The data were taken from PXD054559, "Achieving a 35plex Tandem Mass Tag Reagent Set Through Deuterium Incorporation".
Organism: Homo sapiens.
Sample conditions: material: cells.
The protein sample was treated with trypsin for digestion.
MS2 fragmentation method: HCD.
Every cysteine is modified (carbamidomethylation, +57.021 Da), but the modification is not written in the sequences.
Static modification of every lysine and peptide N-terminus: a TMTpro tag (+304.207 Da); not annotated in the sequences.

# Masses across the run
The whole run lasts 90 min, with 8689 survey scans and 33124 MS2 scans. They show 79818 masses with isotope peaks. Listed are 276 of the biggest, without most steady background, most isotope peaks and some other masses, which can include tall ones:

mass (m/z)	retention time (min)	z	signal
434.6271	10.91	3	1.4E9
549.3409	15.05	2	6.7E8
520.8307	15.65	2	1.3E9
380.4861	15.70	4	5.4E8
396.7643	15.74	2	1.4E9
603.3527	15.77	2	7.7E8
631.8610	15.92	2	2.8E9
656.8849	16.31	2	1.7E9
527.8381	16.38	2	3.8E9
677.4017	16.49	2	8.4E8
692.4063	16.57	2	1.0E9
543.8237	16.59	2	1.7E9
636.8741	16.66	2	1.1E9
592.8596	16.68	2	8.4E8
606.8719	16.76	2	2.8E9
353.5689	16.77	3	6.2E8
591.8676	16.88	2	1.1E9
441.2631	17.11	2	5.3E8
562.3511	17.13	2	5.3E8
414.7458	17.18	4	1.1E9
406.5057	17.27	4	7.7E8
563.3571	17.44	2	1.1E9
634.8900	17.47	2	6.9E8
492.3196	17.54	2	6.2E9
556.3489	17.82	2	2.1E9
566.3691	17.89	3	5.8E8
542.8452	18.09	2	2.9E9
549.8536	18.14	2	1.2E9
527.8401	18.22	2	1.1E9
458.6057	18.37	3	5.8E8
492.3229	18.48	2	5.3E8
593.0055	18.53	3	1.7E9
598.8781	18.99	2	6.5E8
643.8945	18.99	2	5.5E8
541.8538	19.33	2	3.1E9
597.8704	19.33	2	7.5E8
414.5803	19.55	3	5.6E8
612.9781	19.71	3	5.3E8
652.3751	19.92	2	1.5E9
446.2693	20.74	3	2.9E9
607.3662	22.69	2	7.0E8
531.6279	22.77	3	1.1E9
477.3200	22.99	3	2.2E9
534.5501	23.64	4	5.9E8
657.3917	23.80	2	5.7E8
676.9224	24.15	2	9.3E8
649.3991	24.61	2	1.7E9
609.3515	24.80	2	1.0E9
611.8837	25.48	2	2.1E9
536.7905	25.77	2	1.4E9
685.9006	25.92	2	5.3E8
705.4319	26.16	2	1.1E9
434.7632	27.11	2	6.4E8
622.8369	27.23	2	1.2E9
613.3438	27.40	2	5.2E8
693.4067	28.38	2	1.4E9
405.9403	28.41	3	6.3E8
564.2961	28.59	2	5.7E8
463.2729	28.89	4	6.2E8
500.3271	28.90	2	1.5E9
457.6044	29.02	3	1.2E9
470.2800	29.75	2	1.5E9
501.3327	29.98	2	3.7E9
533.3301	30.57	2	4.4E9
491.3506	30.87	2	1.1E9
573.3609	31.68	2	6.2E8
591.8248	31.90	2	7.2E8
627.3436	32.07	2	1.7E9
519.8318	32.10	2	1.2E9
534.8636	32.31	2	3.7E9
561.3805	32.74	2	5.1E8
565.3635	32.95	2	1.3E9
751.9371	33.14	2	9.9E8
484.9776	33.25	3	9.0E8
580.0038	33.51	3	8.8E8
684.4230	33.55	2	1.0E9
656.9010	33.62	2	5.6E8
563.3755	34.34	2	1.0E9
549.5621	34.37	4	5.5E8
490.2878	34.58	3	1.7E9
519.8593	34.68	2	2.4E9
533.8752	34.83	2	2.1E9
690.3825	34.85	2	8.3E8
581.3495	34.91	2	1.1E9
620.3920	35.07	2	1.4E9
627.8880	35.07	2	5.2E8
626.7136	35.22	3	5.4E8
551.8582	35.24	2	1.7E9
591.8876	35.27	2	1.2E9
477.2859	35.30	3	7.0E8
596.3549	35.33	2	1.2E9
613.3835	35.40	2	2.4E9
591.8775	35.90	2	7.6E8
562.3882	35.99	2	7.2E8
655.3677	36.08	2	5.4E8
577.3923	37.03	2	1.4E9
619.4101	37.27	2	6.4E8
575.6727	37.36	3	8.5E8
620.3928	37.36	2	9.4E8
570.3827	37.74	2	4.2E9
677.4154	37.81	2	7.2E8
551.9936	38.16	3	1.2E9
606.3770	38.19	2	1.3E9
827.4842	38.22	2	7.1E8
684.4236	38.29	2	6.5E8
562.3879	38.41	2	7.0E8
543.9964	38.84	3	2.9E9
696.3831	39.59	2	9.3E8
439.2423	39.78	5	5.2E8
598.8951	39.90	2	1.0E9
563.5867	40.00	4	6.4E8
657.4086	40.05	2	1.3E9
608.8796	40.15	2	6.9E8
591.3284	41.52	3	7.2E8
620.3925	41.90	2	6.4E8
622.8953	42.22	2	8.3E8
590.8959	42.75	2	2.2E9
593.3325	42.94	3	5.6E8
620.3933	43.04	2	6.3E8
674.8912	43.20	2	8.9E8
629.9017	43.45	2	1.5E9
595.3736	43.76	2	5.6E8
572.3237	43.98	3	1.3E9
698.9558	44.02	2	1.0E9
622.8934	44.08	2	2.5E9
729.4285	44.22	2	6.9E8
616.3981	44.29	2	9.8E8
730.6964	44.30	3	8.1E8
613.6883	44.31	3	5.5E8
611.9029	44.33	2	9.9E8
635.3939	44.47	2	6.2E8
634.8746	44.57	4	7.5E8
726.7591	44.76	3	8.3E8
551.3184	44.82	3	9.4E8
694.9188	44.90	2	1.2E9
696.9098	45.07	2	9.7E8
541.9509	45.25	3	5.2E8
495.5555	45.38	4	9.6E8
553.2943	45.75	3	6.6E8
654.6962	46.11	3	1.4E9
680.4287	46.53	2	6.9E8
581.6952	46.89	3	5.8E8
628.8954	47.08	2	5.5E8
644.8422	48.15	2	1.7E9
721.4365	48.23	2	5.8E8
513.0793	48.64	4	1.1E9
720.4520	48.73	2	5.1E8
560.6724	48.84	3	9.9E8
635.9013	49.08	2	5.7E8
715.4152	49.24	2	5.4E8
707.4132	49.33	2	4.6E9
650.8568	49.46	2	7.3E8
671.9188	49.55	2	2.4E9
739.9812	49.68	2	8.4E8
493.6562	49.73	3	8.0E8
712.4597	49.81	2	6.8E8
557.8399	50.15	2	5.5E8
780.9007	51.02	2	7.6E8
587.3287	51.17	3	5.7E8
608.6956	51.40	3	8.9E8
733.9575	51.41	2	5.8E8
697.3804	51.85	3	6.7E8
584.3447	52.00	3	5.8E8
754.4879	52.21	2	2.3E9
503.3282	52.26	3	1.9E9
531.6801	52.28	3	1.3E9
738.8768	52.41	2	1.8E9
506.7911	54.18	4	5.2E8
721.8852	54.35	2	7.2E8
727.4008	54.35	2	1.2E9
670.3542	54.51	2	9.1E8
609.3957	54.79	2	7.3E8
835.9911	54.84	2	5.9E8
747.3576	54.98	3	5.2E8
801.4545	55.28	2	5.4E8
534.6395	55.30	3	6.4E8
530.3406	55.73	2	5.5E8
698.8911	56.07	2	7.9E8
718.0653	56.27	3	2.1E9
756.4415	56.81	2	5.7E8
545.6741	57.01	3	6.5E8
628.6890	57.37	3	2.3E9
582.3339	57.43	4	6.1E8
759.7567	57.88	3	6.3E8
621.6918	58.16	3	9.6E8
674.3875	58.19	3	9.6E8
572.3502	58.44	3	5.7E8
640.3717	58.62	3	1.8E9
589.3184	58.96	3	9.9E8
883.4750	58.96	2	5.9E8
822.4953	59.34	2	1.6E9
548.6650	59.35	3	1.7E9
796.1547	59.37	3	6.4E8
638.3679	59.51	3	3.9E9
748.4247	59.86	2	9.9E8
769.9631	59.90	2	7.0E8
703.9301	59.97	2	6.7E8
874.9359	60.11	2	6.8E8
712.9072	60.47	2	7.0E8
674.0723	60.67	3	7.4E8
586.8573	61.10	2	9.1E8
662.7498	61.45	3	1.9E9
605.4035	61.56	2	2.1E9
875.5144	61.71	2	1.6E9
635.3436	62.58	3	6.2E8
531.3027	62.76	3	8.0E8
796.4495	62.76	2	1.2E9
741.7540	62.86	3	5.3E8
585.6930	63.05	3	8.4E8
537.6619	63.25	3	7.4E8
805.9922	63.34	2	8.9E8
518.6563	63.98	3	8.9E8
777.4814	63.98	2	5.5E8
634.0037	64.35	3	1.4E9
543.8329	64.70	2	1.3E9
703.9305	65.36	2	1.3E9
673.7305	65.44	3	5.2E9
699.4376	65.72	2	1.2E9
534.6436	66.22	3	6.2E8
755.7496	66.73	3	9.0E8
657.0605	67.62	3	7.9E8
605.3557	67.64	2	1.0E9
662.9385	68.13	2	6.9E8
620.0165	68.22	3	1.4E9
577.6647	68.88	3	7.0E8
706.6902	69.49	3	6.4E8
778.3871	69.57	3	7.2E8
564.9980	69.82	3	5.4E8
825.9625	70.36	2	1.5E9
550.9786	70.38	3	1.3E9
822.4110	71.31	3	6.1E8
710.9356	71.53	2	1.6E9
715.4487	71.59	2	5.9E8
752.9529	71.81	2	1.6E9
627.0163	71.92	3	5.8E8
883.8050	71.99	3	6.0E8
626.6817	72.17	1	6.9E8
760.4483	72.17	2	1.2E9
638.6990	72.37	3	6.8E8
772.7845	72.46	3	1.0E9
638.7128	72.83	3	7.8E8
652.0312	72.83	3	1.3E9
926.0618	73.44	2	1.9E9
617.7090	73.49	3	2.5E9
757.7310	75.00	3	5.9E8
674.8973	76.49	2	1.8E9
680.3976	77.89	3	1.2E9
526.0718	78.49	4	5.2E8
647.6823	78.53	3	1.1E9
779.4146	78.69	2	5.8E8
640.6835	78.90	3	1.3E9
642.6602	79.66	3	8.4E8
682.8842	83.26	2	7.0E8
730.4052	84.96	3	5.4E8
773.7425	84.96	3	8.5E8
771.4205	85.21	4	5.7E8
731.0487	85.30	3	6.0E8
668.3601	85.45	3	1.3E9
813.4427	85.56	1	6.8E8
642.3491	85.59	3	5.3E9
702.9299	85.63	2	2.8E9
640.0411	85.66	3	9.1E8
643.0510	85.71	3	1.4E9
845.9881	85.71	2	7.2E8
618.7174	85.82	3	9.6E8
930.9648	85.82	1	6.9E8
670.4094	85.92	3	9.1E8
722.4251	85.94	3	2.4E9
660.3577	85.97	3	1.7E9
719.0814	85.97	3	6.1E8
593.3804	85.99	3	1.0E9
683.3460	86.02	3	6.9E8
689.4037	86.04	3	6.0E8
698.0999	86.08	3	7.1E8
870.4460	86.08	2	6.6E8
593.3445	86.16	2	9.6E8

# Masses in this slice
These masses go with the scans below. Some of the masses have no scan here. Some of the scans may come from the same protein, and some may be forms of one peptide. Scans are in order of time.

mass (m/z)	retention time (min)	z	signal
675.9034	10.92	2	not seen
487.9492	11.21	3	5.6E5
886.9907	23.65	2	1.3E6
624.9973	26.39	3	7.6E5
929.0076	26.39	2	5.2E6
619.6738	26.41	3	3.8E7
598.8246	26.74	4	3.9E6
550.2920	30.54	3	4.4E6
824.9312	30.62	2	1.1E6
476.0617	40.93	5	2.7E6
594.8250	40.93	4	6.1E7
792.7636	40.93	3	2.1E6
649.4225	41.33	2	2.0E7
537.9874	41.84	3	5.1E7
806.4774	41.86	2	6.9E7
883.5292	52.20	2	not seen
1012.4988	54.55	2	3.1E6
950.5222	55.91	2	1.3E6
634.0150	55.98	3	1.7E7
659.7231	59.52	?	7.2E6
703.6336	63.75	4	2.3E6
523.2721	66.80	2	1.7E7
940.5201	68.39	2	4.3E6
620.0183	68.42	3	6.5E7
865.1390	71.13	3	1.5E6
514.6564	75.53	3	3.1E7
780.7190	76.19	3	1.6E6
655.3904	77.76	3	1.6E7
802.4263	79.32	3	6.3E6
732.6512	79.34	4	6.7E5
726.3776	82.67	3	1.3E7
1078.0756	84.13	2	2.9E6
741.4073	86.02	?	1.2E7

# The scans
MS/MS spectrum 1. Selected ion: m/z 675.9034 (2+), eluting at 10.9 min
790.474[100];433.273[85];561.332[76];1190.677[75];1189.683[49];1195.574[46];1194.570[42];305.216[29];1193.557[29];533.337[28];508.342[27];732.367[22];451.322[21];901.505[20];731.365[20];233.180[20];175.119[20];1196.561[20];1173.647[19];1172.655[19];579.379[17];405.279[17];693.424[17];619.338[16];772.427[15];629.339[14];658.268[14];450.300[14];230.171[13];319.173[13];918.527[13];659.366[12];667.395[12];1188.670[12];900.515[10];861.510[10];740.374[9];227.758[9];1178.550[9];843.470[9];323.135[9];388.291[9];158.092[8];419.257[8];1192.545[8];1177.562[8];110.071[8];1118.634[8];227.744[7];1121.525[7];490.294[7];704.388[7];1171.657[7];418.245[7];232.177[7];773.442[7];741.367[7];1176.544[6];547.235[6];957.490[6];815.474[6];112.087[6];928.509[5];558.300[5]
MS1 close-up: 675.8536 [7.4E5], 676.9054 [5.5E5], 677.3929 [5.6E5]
Proposed sequence: QQPNAGK
Reliability: firm
From: Integrin beta-4 (ITGB4, P16144)
What each peak is:
790.474,y5+
433.273,b1+
561.332,b2+
305.216,cleaved tag
533.337,a2+
508.342,y2+
451.322,y1+
901.505,y6-NH3+
579.379,y3+
405.279,a1+
693.424,y4+
772.427,b4+
918.527,y6+
667.395,prec-NH3++
843.470,b5+
773.442,y5-NH3+
815.474,a5+

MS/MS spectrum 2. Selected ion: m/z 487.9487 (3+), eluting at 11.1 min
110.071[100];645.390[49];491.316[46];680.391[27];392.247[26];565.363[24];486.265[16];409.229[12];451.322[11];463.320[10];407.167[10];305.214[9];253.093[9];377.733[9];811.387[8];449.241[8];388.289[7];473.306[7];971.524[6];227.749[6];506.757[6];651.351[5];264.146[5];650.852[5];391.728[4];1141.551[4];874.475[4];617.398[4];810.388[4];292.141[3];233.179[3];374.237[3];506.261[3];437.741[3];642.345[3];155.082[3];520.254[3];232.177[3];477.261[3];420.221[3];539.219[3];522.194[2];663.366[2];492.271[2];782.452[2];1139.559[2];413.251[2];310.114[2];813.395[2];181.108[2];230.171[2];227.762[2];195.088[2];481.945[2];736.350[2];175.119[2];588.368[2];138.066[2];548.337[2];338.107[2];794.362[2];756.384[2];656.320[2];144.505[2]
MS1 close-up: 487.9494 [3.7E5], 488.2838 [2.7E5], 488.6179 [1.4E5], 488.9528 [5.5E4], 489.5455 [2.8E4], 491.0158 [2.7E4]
Proposed sequence: SVPGHDNK
Reliability: firm
From: Interleukin-18 (IL18, Q14116)
What each peak is:
110.071,imm H
645.390,b4+
491.316,b2+
680.391,y3+
392.247,b1+
565.363,y2+
486.265,y6++
409.229,y4++
451.322,y1+
463.320,a2+
407.167,int(PGHD)
305.214,cleaved tag
253.093,int(HD)
449.241,b6++
473.306,b2-H2O+
971.524,y6+
391.728,b5++
874.475,y5+
617.398,a4+
292.141,int(PGH)
506.261,b7++
437.741,y5++
155.082,int(PG)
477.261,y6-H2O++
663.366,y3-NH3+
782.452,b5+
310.114,int(GHD)
195.088,int(GH)
481.945,prec-H2O+++
588.368,b3+
548.337,y2-NH3+

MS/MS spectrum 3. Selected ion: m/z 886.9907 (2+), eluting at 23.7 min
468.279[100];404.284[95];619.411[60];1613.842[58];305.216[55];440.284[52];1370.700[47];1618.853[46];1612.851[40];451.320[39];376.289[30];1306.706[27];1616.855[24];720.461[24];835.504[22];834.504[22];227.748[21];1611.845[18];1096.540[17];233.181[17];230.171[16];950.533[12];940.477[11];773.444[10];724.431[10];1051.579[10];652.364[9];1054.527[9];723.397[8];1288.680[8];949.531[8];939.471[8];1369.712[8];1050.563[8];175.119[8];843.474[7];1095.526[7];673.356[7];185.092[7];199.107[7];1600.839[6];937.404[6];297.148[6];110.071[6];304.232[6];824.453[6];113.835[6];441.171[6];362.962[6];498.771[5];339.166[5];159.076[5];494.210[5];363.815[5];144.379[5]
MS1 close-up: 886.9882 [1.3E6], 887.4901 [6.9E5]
Proposed sequence: YPSATN(deam)NTPAK
Reliability: firm
From: Gem-associated protein 5 (GEMIN5, Q8TEQ6)
What each peak is:
468.279,b1+
619.411,y3+
305.216,cleaved tag
440.284,a1+
451.320,y1+
720.461,y4+
835.504,y5+ 13C
834.504,y5+
652.364,b3+
723.397,b4+
1288.680,y10-NH3+
949.531,y6+
939.471,b6+
824.453,b5+

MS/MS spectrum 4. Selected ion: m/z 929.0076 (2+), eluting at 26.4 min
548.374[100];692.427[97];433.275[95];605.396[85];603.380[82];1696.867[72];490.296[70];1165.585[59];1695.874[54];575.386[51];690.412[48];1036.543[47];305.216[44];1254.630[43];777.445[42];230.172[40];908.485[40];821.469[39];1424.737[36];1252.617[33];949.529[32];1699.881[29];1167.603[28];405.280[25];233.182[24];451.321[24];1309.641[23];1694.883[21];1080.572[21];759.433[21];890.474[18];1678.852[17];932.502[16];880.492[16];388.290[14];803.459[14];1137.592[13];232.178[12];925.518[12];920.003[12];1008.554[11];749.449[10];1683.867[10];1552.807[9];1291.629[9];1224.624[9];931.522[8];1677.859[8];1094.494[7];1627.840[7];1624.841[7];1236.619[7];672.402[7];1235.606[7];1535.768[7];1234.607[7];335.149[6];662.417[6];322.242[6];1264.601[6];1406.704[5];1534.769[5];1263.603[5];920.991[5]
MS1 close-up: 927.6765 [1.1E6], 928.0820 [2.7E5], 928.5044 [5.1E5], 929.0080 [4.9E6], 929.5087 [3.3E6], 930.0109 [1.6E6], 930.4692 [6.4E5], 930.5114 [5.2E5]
Proposed sequence: QGISSMQESGPK
Reliability: firm
From: Transcription initiation factor IIE subunit beta (GTF2E2, P29084)
What each peak is:
548.374,y2+
692.427,y4+
433.275,b1+
605.396,y3+
603.380,b3+
490.296,b2+
1165.585,b8+
575.386,a3+
690.412,b4+
1036.543,b7+
305.216,cleaved tag
1254.630,y9+
777.445,b5+
908.485,b6+
821.469,y5+
1424.737,y11+
1252.617,b9+
949.529,y6+
1167.603,y8+
405.280,a1+
451.321,y1+
1309.641,b10+
1080.572,y7+
759.433,b5-H2O+
890.474,b6-H2O+
932.502,y6-NH3+
880.492,a6+
803.459,y5-H2O+
1137.592,a8+
920.003,prec-H2O++
1008.554,a7+
749.449,a5+
1291.629,b10-H2O+
1224.624,a9+
931.522,y6-H2O+
1236.619,y9-H2O+
672.402,b4-H2O+
1235.606,b9-H2O+ 13C
1234.607,b9-H2O+
662.417,a4+
1406.704,b11+

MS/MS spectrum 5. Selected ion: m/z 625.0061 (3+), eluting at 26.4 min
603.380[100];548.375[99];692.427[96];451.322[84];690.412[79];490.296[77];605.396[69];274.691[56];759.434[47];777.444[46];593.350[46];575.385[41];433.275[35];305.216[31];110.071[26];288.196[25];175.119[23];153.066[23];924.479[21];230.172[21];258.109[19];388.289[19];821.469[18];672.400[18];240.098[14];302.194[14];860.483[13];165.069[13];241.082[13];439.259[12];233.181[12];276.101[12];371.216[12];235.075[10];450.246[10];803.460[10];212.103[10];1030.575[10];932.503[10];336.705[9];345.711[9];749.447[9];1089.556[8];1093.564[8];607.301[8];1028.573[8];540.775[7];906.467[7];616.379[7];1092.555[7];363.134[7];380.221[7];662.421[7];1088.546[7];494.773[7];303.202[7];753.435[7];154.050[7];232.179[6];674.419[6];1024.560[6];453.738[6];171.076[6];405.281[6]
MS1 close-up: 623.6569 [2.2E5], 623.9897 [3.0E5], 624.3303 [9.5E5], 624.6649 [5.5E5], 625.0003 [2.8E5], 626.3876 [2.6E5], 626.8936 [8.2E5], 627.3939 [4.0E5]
Relative to scan 4, this peptide measures about 16.00 Da heavier. The peaks in common include that scan's b3+, b4+, b5+, y1+, y2+, y3+, y4+ and y5+. Shifted by that mass: that scan's b6+ to 924.479.
Proposed sequence: QGISSM(ox)QESGPK
Reliability: firm
From: Transcription initiation factor IIE subunit beta (GTF2E2, P29084)
What each peak is:
603.380,b3+
548.375,y2+
692.427,y4+
451.322,y1+
690.412,b4+
490.296,b2+
605.396,y3+
274.691,y2++
759.434,b5-H2O+
777.444,b5+
575.385,a3+
433.275,b1+
305.216,cleaved tag
924.479,b6+
258.109,int(QE)
821.469,y5+
672.400,b4-H2O+
240.098,int(QE-H2O)
860.483,b6-CH4SO+
276.101,int(M(ox)Q)
235.075,int(SM(ox))
803.460,y5-H2O+
932.503,y6-NH3+
749.447,a5+
906.467,b6-H2O+
363.134,int(SM(ox)Q)
662.421,a4+
303.202,y3++
674.419,y4-H2O+
405.281,a1+

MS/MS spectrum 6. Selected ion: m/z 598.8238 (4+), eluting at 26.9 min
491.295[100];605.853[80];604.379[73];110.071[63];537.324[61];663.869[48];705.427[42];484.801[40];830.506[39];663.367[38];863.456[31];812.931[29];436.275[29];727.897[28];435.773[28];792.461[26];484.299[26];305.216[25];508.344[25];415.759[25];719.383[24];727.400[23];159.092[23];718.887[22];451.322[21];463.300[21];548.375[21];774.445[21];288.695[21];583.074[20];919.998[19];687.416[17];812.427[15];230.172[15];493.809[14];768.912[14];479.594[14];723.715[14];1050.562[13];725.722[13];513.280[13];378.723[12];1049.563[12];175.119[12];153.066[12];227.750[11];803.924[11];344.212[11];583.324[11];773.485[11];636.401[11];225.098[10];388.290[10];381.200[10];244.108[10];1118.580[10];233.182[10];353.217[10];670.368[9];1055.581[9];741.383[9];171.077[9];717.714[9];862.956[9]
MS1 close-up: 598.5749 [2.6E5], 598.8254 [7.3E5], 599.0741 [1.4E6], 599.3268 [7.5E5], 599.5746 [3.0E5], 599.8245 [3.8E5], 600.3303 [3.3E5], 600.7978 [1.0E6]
Proposed sequence: WLTSM(ox)QDHSRPPQGK
Reliability: firm
From: Gem-associated protein 5 (GEMIN5, Q8TEQ6)
What each peak is:
491.295,b1+
605.853,y8++
604.379,b2+
110.071,imm H
537.324,y7++
663.869,y9++ 13C
705.427,b3+
830.506,y5+
663.367,y9++
727.897,y10++ 13C
792.461,b4+
305.216,cleaved tag
508.344,y2+
415.759,y5++
719.383,y10-NH3++ 13C
727.400,y10++
159.092,imm W
718.887,y10-NH3++
451.322,y1+
463.300,a1+
774.445,b4-H2O+
687.416,b3-H2O+
493.809,y6++
636.401,y3+
225.098,int(HS)
381.200,int(HSR)
1118.580,b7-CH4SO+

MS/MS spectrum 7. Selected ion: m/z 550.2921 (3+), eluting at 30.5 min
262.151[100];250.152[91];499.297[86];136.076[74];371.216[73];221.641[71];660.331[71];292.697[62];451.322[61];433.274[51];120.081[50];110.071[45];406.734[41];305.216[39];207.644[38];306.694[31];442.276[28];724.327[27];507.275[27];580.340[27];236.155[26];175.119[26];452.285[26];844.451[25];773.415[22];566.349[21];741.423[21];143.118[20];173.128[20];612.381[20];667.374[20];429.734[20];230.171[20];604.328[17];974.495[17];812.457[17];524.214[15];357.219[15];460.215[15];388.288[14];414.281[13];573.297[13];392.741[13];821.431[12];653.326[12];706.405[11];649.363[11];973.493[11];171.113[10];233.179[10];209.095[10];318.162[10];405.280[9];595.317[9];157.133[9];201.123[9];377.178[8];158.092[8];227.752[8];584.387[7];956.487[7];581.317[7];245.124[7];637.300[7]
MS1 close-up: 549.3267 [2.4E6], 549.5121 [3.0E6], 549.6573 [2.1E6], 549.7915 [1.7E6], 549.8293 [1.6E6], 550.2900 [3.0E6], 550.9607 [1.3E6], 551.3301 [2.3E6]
Proposed sequence: HGLEAISIM(ox)DSR
Reliability: firm
From: Valine--tRNA ligase (VARS1, P26640)
What each peak is:
262.151,y2+
250.152,b2++
499.297,b2+
371.216,b4++
221.641,b1++
660.331,y6-CH4SO+
110.071,imm H
406.734,b5++
305.216,cleaved tag
306.694,b3++
442.276,b1+
724.327,y6+
175.119,y1+
844.451,y8-CH4SO+
773.415,y7-CH4SO+
741.423,b4+
143.118,int(GL-CO)
173.128,int(IS-CO)
612.381,b3+
812.457,b5+
524.214,y4+
460.215,y4-CH4SO+
414.281,a1+
573.297,y5-CH4SO+
973.493,y9-CH4SO+
171.113,int(GL)
201.123,int(IS)
377.178,y3+
158.092,y1-NH3+
584.387,a3+
245.124,y2-NH3+
637.300,y5+

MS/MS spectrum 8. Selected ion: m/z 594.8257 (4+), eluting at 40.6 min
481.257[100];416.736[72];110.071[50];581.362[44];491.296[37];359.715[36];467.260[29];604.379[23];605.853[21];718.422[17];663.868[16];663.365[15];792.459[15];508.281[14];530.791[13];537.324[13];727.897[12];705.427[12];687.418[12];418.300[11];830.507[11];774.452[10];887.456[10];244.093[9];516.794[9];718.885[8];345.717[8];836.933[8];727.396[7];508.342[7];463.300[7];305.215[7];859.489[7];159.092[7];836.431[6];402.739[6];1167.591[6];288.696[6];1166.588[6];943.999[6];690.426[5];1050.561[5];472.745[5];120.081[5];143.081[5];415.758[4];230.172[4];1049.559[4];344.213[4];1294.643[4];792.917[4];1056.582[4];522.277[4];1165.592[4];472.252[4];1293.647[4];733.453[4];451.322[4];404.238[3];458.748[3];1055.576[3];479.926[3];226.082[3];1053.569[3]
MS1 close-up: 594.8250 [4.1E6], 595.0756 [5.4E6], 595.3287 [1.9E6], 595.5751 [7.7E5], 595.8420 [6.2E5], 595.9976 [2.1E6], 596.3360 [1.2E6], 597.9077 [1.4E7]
Against scan 6, the neutral mass is about 15.99 Da lighter. The peaks in common include scan 6's y1+, y2+, y5+, y5++, y7++, y8++, y9++ and y10++.
Proposed sequence: WLTSMQDHSRPPQGK
Reliability: firm
From: Gem-associated protein 5 (GEMIN5, Q8TEQ6)
What each peak is:
110.071,imm H
491.296,b1+
604.379,b2+
605.853,y8++
663.868,y9++ 13C
663.365,y9++
792.459,b4+
537.324,y7++
727.897,y10++ 13C
705.427,b3+
687.418,b3-H2O+
830.507,y5+
774.452,b4-H2O+
718.885,y10-NH3++
836.933,y12++ 13C
727.396,y10++
508.342,y2+
463.300,a1+
305.215,cleaved tag
159.092,imm W
836.431,y12++
1167.591,b7+ 13C
1166.588,b7+
415.758,y5++
792.917,y11++
472.252,y14++++
733.453,y4+
451.322,y1+
404.238,y8+++

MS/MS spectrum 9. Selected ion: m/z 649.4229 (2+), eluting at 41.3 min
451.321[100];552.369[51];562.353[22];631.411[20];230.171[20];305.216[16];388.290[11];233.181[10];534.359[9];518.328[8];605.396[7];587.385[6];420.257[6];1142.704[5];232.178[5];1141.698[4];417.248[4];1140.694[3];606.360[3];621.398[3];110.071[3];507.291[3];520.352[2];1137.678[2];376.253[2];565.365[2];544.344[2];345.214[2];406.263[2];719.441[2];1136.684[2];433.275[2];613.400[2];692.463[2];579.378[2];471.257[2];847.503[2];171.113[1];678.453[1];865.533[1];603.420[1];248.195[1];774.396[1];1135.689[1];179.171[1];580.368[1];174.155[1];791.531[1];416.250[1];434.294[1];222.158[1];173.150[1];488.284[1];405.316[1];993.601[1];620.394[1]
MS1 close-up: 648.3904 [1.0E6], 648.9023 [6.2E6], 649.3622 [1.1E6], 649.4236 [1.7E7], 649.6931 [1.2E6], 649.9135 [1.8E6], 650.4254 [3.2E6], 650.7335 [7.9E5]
Proposed sequence: TTLLGGK
Reliability: firm
From: Leukocyte receptor cluster member 9 (LENG9, Q96B70)
What each peak is:
451.321,y1+
305.216,cleaved tag
565.365,y3+
406.263,b1+
678.453,y4+
791.531,y5+
434.294,y1-NH3+
620.394,b3+

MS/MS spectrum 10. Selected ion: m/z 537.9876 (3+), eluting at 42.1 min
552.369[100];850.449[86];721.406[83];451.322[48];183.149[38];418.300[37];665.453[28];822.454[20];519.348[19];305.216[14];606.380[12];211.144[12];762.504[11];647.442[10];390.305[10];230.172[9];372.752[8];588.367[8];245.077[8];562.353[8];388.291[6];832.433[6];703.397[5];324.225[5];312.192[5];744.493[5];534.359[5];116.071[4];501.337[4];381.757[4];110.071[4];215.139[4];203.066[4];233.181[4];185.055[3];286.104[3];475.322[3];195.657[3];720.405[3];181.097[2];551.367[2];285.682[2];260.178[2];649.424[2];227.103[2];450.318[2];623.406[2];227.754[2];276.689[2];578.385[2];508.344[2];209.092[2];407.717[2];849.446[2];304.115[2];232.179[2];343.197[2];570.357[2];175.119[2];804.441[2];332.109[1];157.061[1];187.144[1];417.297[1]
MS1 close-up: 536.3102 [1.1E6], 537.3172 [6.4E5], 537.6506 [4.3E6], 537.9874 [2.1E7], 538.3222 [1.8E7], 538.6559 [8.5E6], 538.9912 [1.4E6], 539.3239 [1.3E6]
Proposed sequence: ITSDEPLTK
Reliability: firm
From: Ataxin-10 (ATXN10, Q9UBB4)
What each peak is:
552.369,y2+
850.449,b5+
721.406,b4+
451.322,y1+
183.149,int(PL-CO)
418.300,b1+
665.453,y3+
822.454,a5+
519.348,b2+
305.216,cleaved tag
606.380,b3+
211.144,int(PL)
762.504,y4+
647.442,y3-H2O+
390.305,a1+
372.752,y4-H2O++
588.367,b3-H2O+
245.077,int(DE)
832.433,b5-H2O+
703.397,b4-H2O+
324.225,y3-H2O++
312.192,int(PLT)
744.493,y4-H2O+
534.359,y2-H2O+
501.337,b2-H2O+
381.757,y4++
215.139,int(LT)
203.066,int(SD)
185.055,int(SD-H2O)
286.104,int(TSD-H2O)
227.103,int(EP)
276.689,y2++
578.385,a3+
209.092,int(EP-H2O)
304.115,int(TSD)
332.109,int(SDE)
187.144,int(LT-CO)

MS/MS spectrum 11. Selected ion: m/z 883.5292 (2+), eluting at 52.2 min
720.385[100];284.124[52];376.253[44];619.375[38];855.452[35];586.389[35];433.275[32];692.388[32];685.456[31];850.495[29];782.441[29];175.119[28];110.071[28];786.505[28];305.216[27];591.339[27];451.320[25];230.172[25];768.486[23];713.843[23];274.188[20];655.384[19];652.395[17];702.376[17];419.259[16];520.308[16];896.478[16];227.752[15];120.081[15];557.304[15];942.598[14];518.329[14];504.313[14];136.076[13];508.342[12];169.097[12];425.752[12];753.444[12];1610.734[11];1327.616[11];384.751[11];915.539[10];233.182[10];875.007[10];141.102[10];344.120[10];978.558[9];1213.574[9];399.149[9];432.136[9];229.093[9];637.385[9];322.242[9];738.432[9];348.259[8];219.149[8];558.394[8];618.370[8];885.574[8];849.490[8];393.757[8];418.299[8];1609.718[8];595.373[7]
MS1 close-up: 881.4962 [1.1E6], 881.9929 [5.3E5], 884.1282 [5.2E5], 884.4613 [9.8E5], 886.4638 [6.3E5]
Proposed sequence: NVHLFITGEK
Reliability: good
From: U3 small nucleolar RNA-associated protein 25 homolog (UTP25, Q68CQ4)
What each peak is:
619.375,y3-H2O+
110.071,imm H
305.216,cleaved tag
451.320,y1+
655.384,b3+
419.259,b1+
120.081,imm F
518.329,b2+
915.539,b5+
875.007,prec-NH3++
637.385,y3+
738.432,y4+

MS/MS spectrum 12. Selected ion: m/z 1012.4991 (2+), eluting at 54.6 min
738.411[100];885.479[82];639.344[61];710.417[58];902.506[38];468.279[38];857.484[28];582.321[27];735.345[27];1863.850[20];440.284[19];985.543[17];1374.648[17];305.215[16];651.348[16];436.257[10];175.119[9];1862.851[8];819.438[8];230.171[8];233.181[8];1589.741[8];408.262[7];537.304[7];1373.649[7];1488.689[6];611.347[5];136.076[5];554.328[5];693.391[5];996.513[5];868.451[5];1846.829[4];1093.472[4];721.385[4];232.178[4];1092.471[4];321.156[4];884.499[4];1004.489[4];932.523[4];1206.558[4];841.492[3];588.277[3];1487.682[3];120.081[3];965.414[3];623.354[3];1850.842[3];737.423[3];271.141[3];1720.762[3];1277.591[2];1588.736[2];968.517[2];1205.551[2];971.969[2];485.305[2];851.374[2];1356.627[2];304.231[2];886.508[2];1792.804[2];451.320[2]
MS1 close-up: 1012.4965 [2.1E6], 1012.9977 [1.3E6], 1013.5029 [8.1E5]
Proposed sequence: MTNPAIQNDFSYYR
Reliability: firm
From: CYFIP-related Rac1 interactor B (CYRIB, Q9NUQ9)
What each peak is:
735.345,y5+
305.215,cleaved tag
651.348,b3+
436.257,b1+
175.119,y1+
819.438,b5+
408.262,a1+
537.304,b2+
1373.649,y11+
136.076,imm Y
1093.472,y8+ 13C
1092.471,y8+
321.156,y2-NH3+
932.523,b6+
588.277,y4+
1487.682,y12+
120.081,imm F
623.354,a3+
1588.736,y13+
1205.551,y9+
1356.627,y11-NH3+

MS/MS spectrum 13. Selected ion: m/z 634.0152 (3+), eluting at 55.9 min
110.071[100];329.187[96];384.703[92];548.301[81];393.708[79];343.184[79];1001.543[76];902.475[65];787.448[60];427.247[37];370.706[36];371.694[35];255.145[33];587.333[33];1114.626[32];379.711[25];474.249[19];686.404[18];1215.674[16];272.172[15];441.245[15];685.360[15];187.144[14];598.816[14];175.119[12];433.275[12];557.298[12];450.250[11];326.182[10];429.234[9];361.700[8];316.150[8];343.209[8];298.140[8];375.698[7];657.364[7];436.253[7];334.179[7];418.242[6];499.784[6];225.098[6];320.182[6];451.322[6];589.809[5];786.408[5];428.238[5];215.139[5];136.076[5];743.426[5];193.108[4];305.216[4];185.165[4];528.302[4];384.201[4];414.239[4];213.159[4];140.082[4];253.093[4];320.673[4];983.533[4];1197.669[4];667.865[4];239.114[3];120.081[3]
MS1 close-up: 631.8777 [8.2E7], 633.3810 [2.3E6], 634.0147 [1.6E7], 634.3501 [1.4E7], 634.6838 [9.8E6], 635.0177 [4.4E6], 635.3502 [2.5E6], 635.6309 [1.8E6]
Proposed sequence: QDHTIVDTVLMAPR
Reliability: firm
From: Integrin beta-4 (ITGB4, P16144)
What each peak is:
110.071,imm H
384.703,b4-H2O++
548.301,b2+
393.708,b4++
343.184,b3++
1001.543,y9+
902.475,y8+
787.448,y7+
255.145,y2-NH3+
587.333,y5+
1114.626,y10+
474.249,y4+
686.404,y6+
1215.674,y11+
272.172,y2+
441.245,b5-H2O++
685.360,b3+
187.144,int(TI-CO)
598.816,b8-H2O++
175.119,y1+
433.275,b1+
557.298,b7++
450.250,b5++
326.182,y3-NH3+
429.234,int(TIVD)
316.150,int(VDT)
343.209,y3+
298.140,int(VDT-H2O)
657.364,b9++
334.179,b3-H2O++
499.784,b6++
225.098,int(DH-CO)
786.408,b4+
215.139,int(TI)
305.216,cleaved tag
185.165,int(IV-CO)
213.159,int(IV)
253.093,int(DH)
983.533,y9-H2O+
1197.669,y11-H2O+
667.865,y12-H2O++
239.114,int(HT)

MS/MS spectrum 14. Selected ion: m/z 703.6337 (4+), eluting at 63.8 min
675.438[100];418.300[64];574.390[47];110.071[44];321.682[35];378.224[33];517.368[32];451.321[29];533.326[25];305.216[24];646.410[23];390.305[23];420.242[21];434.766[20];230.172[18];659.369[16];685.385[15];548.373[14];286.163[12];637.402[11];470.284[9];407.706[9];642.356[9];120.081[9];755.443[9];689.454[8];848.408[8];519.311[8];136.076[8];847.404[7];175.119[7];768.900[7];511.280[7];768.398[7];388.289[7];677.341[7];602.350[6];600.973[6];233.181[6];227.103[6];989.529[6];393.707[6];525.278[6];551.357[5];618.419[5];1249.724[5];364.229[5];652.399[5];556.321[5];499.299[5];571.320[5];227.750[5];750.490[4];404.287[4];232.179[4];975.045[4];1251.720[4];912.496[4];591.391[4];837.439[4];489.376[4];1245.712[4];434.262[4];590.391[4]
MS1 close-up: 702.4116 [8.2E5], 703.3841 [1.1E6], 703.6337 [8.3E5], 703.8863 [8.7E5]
Proposed sequence: GHLENGHPELFHQLM(ox)LWK picked at isotope +1
Reliability: fair
From: Gem-associated protein 5 (GEMIN5, Q8TEQ6), if the peptide is right
What each peak is:
110.071,imm H
451.321,y1+
305.216,cleaved tag
637.402,y2+
120.081,imm F
768.900,b11++ 13C
768.398,b11++
600.973,b13+++
525.278,b7++
499.299,b2+
750.490,y3+
912.496,b6+
837.439,b5-H2O+

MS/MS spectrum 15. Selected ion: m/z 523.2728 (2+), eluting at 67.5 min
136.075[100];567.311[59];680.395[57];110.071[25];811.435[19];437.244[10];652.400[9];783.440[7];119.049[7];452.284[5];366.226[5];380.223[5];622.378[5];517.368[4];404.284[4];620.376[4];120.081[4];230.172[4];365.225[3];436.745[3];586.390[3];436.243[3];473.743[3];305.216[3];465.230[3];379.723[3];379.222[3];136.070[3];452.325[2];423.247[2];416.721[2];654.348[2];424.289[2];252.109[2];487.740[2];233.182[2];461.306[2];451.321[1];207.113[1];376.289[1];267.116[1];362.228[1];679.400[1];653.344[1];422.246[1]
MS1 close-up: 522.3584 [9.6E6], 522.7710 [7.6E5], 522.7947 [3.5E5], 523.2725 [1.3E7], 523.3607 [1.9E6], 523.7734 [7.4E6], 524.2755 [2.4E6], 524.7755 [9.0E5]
Proposed sequence: no confident match

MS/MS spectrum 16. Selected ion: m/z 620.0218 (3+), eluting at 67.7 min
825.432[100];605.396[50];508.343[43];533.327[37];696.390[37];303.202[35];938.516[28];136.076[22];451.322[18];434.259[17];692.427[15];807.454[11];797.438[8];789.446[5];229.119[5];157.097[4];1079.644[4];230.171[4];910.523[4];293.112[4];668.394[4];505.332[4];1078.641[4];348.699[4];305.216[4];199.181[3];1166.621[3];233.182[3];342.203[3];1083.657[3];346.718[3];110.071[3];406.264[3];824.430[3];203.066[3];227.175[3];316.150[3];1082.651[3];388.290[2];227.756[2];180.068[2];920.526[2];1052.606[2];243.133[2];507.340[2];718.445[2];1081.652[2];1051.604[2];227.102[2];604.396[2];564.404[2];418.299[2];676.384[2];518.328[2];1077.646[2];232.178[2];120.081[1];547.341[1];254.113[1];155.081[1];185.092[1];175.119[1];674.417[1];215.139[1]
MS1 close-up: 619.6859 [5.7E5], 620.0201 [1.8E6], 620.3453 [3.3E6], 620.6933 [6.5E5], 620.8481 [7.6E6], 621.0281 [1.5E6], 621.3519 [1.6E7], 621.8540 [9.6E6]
Proposed sequence: EVYELLDSPGK
Reliability: firm
From: Bifunctional phosphoribosylaminoimidazole carboxylase/phosphoribosylaminoimidazole succinocarboxamide synthetase (PAICS, P22234)
What each peak is:
825.432,b4+
605.396,y3+
508.343,y2+
533.327,b2+
696.390,b3+
303.202,y3++
938.516,b5+
136.076,imm Y
451.322,y1+
434.259,b1+
692.427,y4+
807.454,y5+
797.438,a4+
789.446,y5-H2O+
229.119,int(LD)
157.097,int(SP-CO)
910.523,a5+
293.112,int(YE)
668.394,a3+
505.332,a2+
305.216,cleaved tag
199.181,int(LL-CO)
1166.621,b7+
342.203,int(LLD)
346.718,y4++
406.264,a1+
203.066,int(DS)
227.175,int(LL)
316.150,int(LDS)
1052.606,b6+ 13C
243.133,int(EL)
1051.604,b6+
155.081,int(PG)
185.092,int(SP)
674.417,y4-H2O+
215.139,int(EL-CO)

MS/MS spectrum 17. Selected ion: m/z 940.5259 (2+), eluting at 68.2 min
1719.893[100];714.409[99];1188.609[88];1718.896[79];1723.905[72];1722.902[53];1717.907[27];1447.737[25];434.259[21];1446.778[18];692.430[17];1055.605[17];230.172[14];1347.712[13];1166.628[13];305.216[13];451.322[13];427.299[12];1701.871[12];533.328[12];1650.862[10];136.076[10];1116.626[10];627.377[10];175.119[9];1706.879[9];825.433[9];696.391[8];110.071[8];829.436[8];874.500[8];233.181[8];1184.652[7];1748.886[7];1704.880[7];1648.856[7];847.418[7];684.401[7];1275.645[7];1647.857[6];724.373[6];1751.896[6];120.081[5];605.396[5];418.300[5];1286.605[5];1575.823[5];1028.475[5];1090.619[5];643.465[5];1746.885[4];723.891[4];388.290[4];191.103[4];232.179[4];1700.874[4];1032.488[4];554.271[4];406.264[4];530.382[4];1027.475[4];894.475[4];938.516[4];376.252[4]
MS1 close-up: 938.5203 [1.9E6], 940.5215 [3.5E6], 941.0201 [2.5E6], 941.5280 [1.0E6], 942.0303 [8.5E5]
Relative to scan 16, this peptide measures about 21.99 Da heavier. Shared peaks include that scan's b1+, b2+, b3+, b4+, b5+, y1+, y3+ and y4+. Moved by the same mass: that scan's b7+ to 1188.609, y5+ to 829.436.
Proposed sequence: EVYELLDSPGK + a sodium ion in place of a proton (+21.982 Da) (site open)
Reliability: good
From: Bifunctional phosphoribosylaminoimidazole carboxylase/phosphoribosylaminoimidazole succinocarboxamide synthetase (PAICS, P22234)
What each peak is:
1188.609,b7+
434.259,b1+
1446.778,y10+
692.430,y4+
1055.605,y7+
1347.712,y9+
1166.628,y8-H2O+
305.216,cleaved tag
451.322,y1+
533.328,b2+
136.076,imm Y
825.433,b4+
696.391,b3+
829.436,y5+
1184.652,y8+
1275.645,b8+
605.396,y3+
723.891,y10++
406.264,a1+
938.516,b5+

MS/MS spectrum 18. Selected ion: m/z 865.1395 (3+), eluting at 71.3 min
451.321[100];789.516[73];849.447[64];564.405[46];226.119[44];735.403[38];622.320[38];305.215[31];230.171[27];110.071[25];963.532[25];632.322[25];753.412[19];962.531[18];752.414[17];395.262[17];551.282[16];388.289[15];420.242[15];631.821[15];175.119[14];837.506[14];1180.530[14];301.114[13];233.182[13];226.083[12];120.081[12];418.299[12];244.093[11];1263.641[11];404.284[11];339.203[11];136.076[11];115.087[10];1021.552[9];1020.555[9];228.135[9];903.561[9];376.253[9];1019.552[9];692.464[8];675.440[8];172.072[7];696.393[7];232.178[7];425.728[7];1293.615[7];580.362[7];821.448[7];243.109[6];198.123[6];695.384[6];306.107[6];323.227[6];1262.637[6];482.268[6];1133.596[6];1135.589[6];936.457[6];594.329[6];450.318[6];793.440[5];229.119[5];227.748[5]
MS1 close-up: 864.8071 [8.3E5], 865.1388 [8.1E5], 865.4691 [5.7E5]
Proposed sequence: unidentified

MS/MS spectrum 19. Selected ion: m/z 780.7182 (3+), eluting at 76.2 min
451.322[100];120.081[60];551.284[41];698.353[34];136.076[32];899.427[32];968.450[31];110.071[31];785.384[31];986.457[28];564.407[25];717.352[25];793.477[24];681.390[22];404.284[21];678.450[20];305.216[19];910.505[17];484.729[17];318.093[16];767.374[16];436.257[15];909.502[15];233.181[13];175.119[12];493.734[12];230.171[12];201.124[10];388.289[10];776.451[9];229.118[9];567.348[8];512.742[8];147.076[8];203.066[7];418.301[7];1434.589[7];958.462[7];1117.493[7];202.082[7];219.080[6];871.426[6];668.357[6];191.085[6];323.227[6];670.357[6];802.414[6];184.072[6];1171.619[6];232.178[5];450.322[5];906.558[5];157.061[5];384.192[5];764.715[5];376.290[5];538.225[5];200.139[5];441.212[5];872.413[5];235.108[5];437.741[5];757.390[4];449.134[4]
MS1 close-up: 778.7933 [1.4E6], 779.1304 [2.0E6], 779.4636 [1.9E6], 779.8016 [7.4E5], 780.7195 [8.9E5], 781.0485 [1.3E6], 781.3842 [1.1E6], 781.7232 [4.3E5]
Proposed sequence: MDFSNSMSDDLDNLK
Reliability: firm
From: Integrin beta-4 (ITGB4, P16144)
What each peak is:
451.322,y1+
120.081,imm F
551.284,b2+
698.353,b3+
899.427,b5+
968.450,b6-H2O+
785.384,b4+
986.457,b6+
564.407,y2+
793.477,y4+
678.450,y3+
305.216,cleaved tag
318.093,int(SDD)
767.374,b4-H2O+
436.257,b1+
201.124,int(DL-CO)
776.451,y4-NH3+
229.118,int(DL)
203.066,int(SD)
1434.589,b10+
958.462,a6+
1117.493,b7+
202.082,int(SN)
219.080,int(SM)
191.085,int(SM-CO)
670.357,a3+
184.072,int(SN-H2O)
906.558,y5+
235.108,int(FS)
757.390,a4+
449.134,int(MSDD)

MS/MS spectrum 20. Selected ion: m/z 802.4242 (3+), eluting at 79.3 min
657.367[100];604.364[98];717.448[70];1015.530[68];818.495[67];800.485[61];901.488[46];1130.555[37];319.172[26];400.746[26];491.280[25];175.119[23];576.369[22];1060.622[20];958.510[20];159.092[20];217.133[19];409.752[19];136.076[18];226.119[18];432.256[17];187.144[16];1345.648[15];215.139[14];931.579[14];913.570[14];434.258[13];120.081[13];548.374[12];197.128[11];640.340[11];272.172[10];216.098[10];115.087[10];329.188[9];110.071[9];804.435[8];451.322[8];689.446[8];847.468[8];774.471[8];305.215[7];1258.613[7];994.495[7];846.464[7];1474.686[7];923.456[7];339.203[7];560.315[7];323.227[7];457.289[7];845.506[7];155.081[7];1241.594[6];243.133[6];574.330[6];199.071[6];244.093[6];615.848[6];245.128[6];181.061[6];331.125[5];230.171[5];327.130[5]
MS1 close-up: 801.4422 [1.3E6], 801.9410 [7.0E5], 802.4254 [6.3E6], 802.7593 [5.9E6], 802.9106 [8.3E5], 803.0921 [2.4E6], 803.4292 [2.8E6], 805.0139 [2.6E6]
Proposed sequence: EGIITIESQDGGPFPQLGSR
Reliability: firm
From: Integrin beta-4 (ITGB4, P16144)
What each peak is:
657.367,y6+
604.364,b3+
717.448,b4+
1015.530,y10+
818.495,b5+
800.485,b5-H2O+
901.488,y8+
1130.555,y11+
319.172,y3+
491.280,b2+
175.119,y1+
576.369,a3+
1060.622,b7+
958.510,y9+
217.133,int(PF-CO)
226.119,int(PQ)
432.256,y4+
187.144,int(IT-CO)
1345.648,y13+
215.139,int(IT)
931.579,b6+
913.570,b6-H2O+
434.258,b1+
120.081,imm F
197.128,int(IT-H2O)
640.340,y6-NH3+
216.098,int(SQ)
329.188,y6++
804.435,y7+
689.446,a4+
305.215,cleaved tag
1258.613,y12+
1474.686,y14+
339.203,int(PQL)
560.315,y5+
155.081,int(GP)
1241.594,y12-NH3+
243.133,int(IE)
244.093,int(QD)
245.128,int(PF)
331.125,int(SQD)
327.130,int(DGGP)

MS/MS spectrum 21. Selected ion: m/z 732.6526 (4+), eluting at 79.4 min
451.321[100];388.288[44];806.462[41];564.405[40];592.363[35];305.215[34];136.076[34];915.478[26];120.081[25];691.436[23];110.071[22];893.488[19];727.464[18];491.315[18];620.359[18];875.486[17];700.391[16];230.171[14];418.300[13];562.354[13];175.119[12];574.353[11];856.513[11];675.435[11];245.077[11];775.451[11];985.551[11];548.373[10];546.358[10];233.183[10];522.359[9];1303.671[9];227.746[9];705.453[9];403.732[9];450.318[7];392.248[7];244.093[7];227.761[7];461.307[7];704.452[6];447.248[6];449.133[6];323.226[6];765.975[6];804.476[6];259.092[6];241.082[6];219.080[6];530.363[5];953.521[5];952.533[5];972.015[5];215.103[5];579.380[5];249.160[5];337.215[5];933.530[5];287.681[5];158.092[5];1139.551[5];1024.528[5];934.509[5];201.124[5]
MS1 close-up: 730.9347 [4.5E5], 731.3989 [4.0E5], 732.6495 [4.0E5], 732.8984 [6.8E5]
Proposed sequence: SVTVDSMDEEKIEEYLK
Reliability: firm
From: Transcription initiation factor IIE subunit beta (GTF2E2, P29084)
What each peak is:
451.321,y1+
806.462,b5+
564.405,y2+
592.363,b3+
305.215,cleaved tag
136.076,imm Y
915.478,b11++
691.436,b4+
893.488,b6+
727.464,y3+
491.315,b2+
875.486,b6-H2O+
562.354,int(EK)
574.353,b3-H2O+
856.513,y4+
675.435,int(EKI)
245.077,int(DE)
985.551,y5+
392.248,b1+
449.133,int(DSMD)
765.975,y7++
804.476,int(EEKI)
259.092,int(EE)
241.082,int(EE-H2O)
219.080,int(SM)
952.533,y10++
972.015,b12++
215.103,int(VD)
1139.551,b8+
1024.528,b7+
201.124,int(VT)

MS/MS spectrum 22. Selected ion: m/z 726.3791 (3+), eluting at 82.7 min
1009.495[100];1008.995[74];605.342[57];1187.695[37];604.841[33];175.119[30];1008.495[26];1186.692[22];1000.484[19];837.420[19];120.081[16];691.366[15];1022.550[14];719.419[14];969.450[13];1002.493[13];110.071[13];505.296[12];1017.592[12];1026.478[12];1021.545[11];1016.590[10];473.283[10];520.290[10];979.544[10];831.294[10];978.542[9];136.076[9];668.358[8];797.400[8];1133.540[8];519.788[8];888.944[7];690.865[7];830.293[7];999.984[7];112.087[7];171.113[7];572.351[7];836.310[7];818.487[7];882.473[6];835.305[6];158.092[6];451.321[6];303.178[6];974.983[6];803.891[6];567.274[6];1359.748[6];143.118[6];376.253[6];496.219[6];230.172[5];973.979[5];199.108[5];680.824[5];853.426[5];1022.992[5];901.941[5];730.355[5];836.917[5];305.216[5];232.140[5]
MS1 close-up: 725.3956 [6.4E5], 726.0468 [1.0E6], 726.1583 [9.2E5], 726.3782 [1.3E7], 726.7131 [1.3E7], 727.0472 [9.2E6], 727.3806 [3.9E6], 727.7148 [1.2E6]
Proposed sequence: no confident match

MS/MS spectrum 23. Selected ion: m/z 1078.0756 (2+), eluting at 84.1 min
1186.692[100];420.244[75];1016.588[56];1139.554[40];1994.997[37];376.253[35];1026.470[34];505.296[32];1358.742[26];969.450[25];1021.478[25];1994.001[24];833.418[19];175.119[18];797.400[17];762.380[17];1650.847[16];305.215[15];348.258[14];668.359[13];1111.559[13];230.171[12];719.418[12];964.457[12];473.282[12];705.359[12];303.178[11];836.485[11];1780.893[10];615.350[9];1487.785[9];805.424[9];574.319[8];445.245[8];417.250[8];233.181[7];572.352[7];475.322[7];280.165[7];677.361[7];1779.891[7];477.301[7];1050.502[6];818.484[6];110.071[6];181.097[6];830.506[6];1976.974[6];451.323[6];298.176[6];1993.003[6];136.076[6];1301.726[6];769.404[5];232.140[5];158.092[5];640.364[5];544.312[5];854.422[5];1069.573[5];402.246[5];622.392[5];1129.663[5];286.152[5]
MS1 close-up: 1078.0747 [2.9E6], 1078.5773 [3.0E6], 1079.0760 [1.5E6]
Proposed sequence: AEYEGDGIPTVFVAVAGR
Reliability: firm
From: Bifunctional phosphoribosylaminoimidazole carboxylase/phosphoribosylaminoimidazole succinocarboxamide synthetase (PAICS, P22234)
What each peak is:
1186.692,y12+
1016.588,y10+
1139.554,b8+
376.253,b1+
1026.470,b7+
505.296,b2+
1358.742,y14+
969.450,b6+
175.119,y1+
797.400,b4+
1650.847,y16+
305.215,cleaved tag
348.258,a1+
668.359,b3+
1111.559,a8+
719.418,y7+
473.282,y5+
303.178,y3+
1780.893,y17+ 13C
615.350,int(PTVFVA)
1487.785,y15+
445.245,int(PTVF)
417.250,int(VFVA)
572.352,y6+
280.165,int(PTV-H2O)
1779.891,y17+
477.301,a2+
818.484,y8+
298.176,int(PTV)
136.076,imm Y
1301.726,y13+
769.404,a4+
232.140,y2+
158.092,y1-NH3+
640.364,a3+
544.312,int(PTVFV)
854.422,b5+
402.246,y4+
1129.663,y11+
286.152,y3-NH3+

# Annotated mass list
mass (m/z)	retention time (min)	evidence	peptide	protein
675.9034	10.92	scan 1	QQPNAGK	ITGB4
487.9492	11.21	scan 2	SVPGHDNK	IL18
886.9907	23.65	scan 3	YPSATN(deam)NTPAK	GEMIN5
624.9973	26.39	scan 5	QGISSM(ox)QESGPK	GTF2E2
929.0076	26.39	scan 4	QGISSMQESGPK	GTF2E2
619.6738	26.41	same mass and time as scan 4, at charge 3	QGISSMQESGPK	GTF2E2
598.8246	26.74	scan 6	WLTSM(ox)QDHSRPPQGK	GEMIN5
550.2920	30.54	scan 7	HGLEAISIM(ox)DSR	VARS1
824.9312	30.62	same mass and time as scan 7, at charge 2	HGLEAISIM(ox)DSR	VARS1
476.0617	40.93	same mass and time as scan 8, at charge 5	WLTSMQDHSRPPQGK	GEMIN5
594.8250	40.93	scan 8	WLTSMQDHSRPPQGK	GEMIN5
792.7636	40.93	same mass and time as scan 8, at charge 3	WLTSMQDHSRPPQGK	GEMIN5
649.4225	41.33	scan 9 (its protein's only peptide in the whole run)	TTLLGGK	LENG9 (rests on one peptide)
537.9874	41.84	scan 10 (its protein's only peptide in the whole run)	ITSDEPLTK	ATXN10 (rests on one peptide)
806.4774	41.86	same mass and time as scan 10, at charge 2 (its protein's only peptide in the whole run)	ITSDEPLTK	ATXN10 (rests on one peptide)
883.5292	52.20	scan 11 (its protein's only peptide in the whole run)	NVHLFITGEK	UTP25 (rests on one peptide)
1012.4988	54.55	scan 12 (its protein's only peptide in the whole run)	MTNPAIQNDFSYYR	CYRIB (rests on one peptide)
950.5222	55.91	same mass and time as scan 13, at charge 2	QDHTIVDTVLMAPR	ITGB4
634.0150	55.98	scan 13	QDHTIVDTVLMAPR	ITGB4
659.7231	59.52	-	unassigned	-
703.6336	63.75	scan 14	GHLENGHPELFHQLM(ox)LWK picked at isotope +1 (uncertain)	GEMIN5, if the peptide is right
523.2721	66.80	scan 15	unassigned	-
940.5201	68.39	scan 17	EVYELLDSPGK with a sodium ion in place of a proton (+21.982 Da) (unlocalised)	PAICS
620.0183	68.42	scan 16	EVYELLDSPGK	PAICS
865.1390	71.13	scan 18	unassigned	-
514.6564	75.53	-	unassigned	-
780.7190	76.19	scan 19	MDFSNSMSDDLDNLK	ITGB4
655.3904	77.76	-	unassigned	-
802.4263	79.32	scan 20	EGIITIESQDGGPFPQLGSR	ITGB4
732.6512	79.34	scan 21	SVTVDSMDEEKIEEYLK	GTF2E2
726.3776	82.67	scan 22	unassigned	-
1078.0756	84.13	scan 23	AEYEGDGIPTVFVAVAGR	PAICS
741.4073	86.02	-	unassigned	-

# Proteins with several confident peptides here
- Scans 1, 13, 19 and 20: 4 peptides of Integrin beta-4 (ITGB4, P16144). These scans cover residues 136-150, 871-877, 879-892 and 1729-1748 of its 1822 residues.
- Scans 3, 6 and 8: 2 peptides of Gem-associated protein 5 (GEMIN5, Q8TEQ6). These scans cover residues 710-724 and 1188-1198 of its 1508 residues. Scan 14 may belong here too.
- Scans 4, 5 and 21: 2 peptides of Transcription initiation factor IIE subunit beta (GTF2E2, P29084). These scans cover residues 222-238 and 240-251 of its 291 residues.
- Scans 16, 17 and 23: 2 peptides of Bifunctional phosphoribosylaminoimidazole carboxylase/phosphoribosylaminoimidazole succinocarboxamide synthetase (PAICS, P22234). These scans cover residues 20-30 and 314-331 of its 425 residues.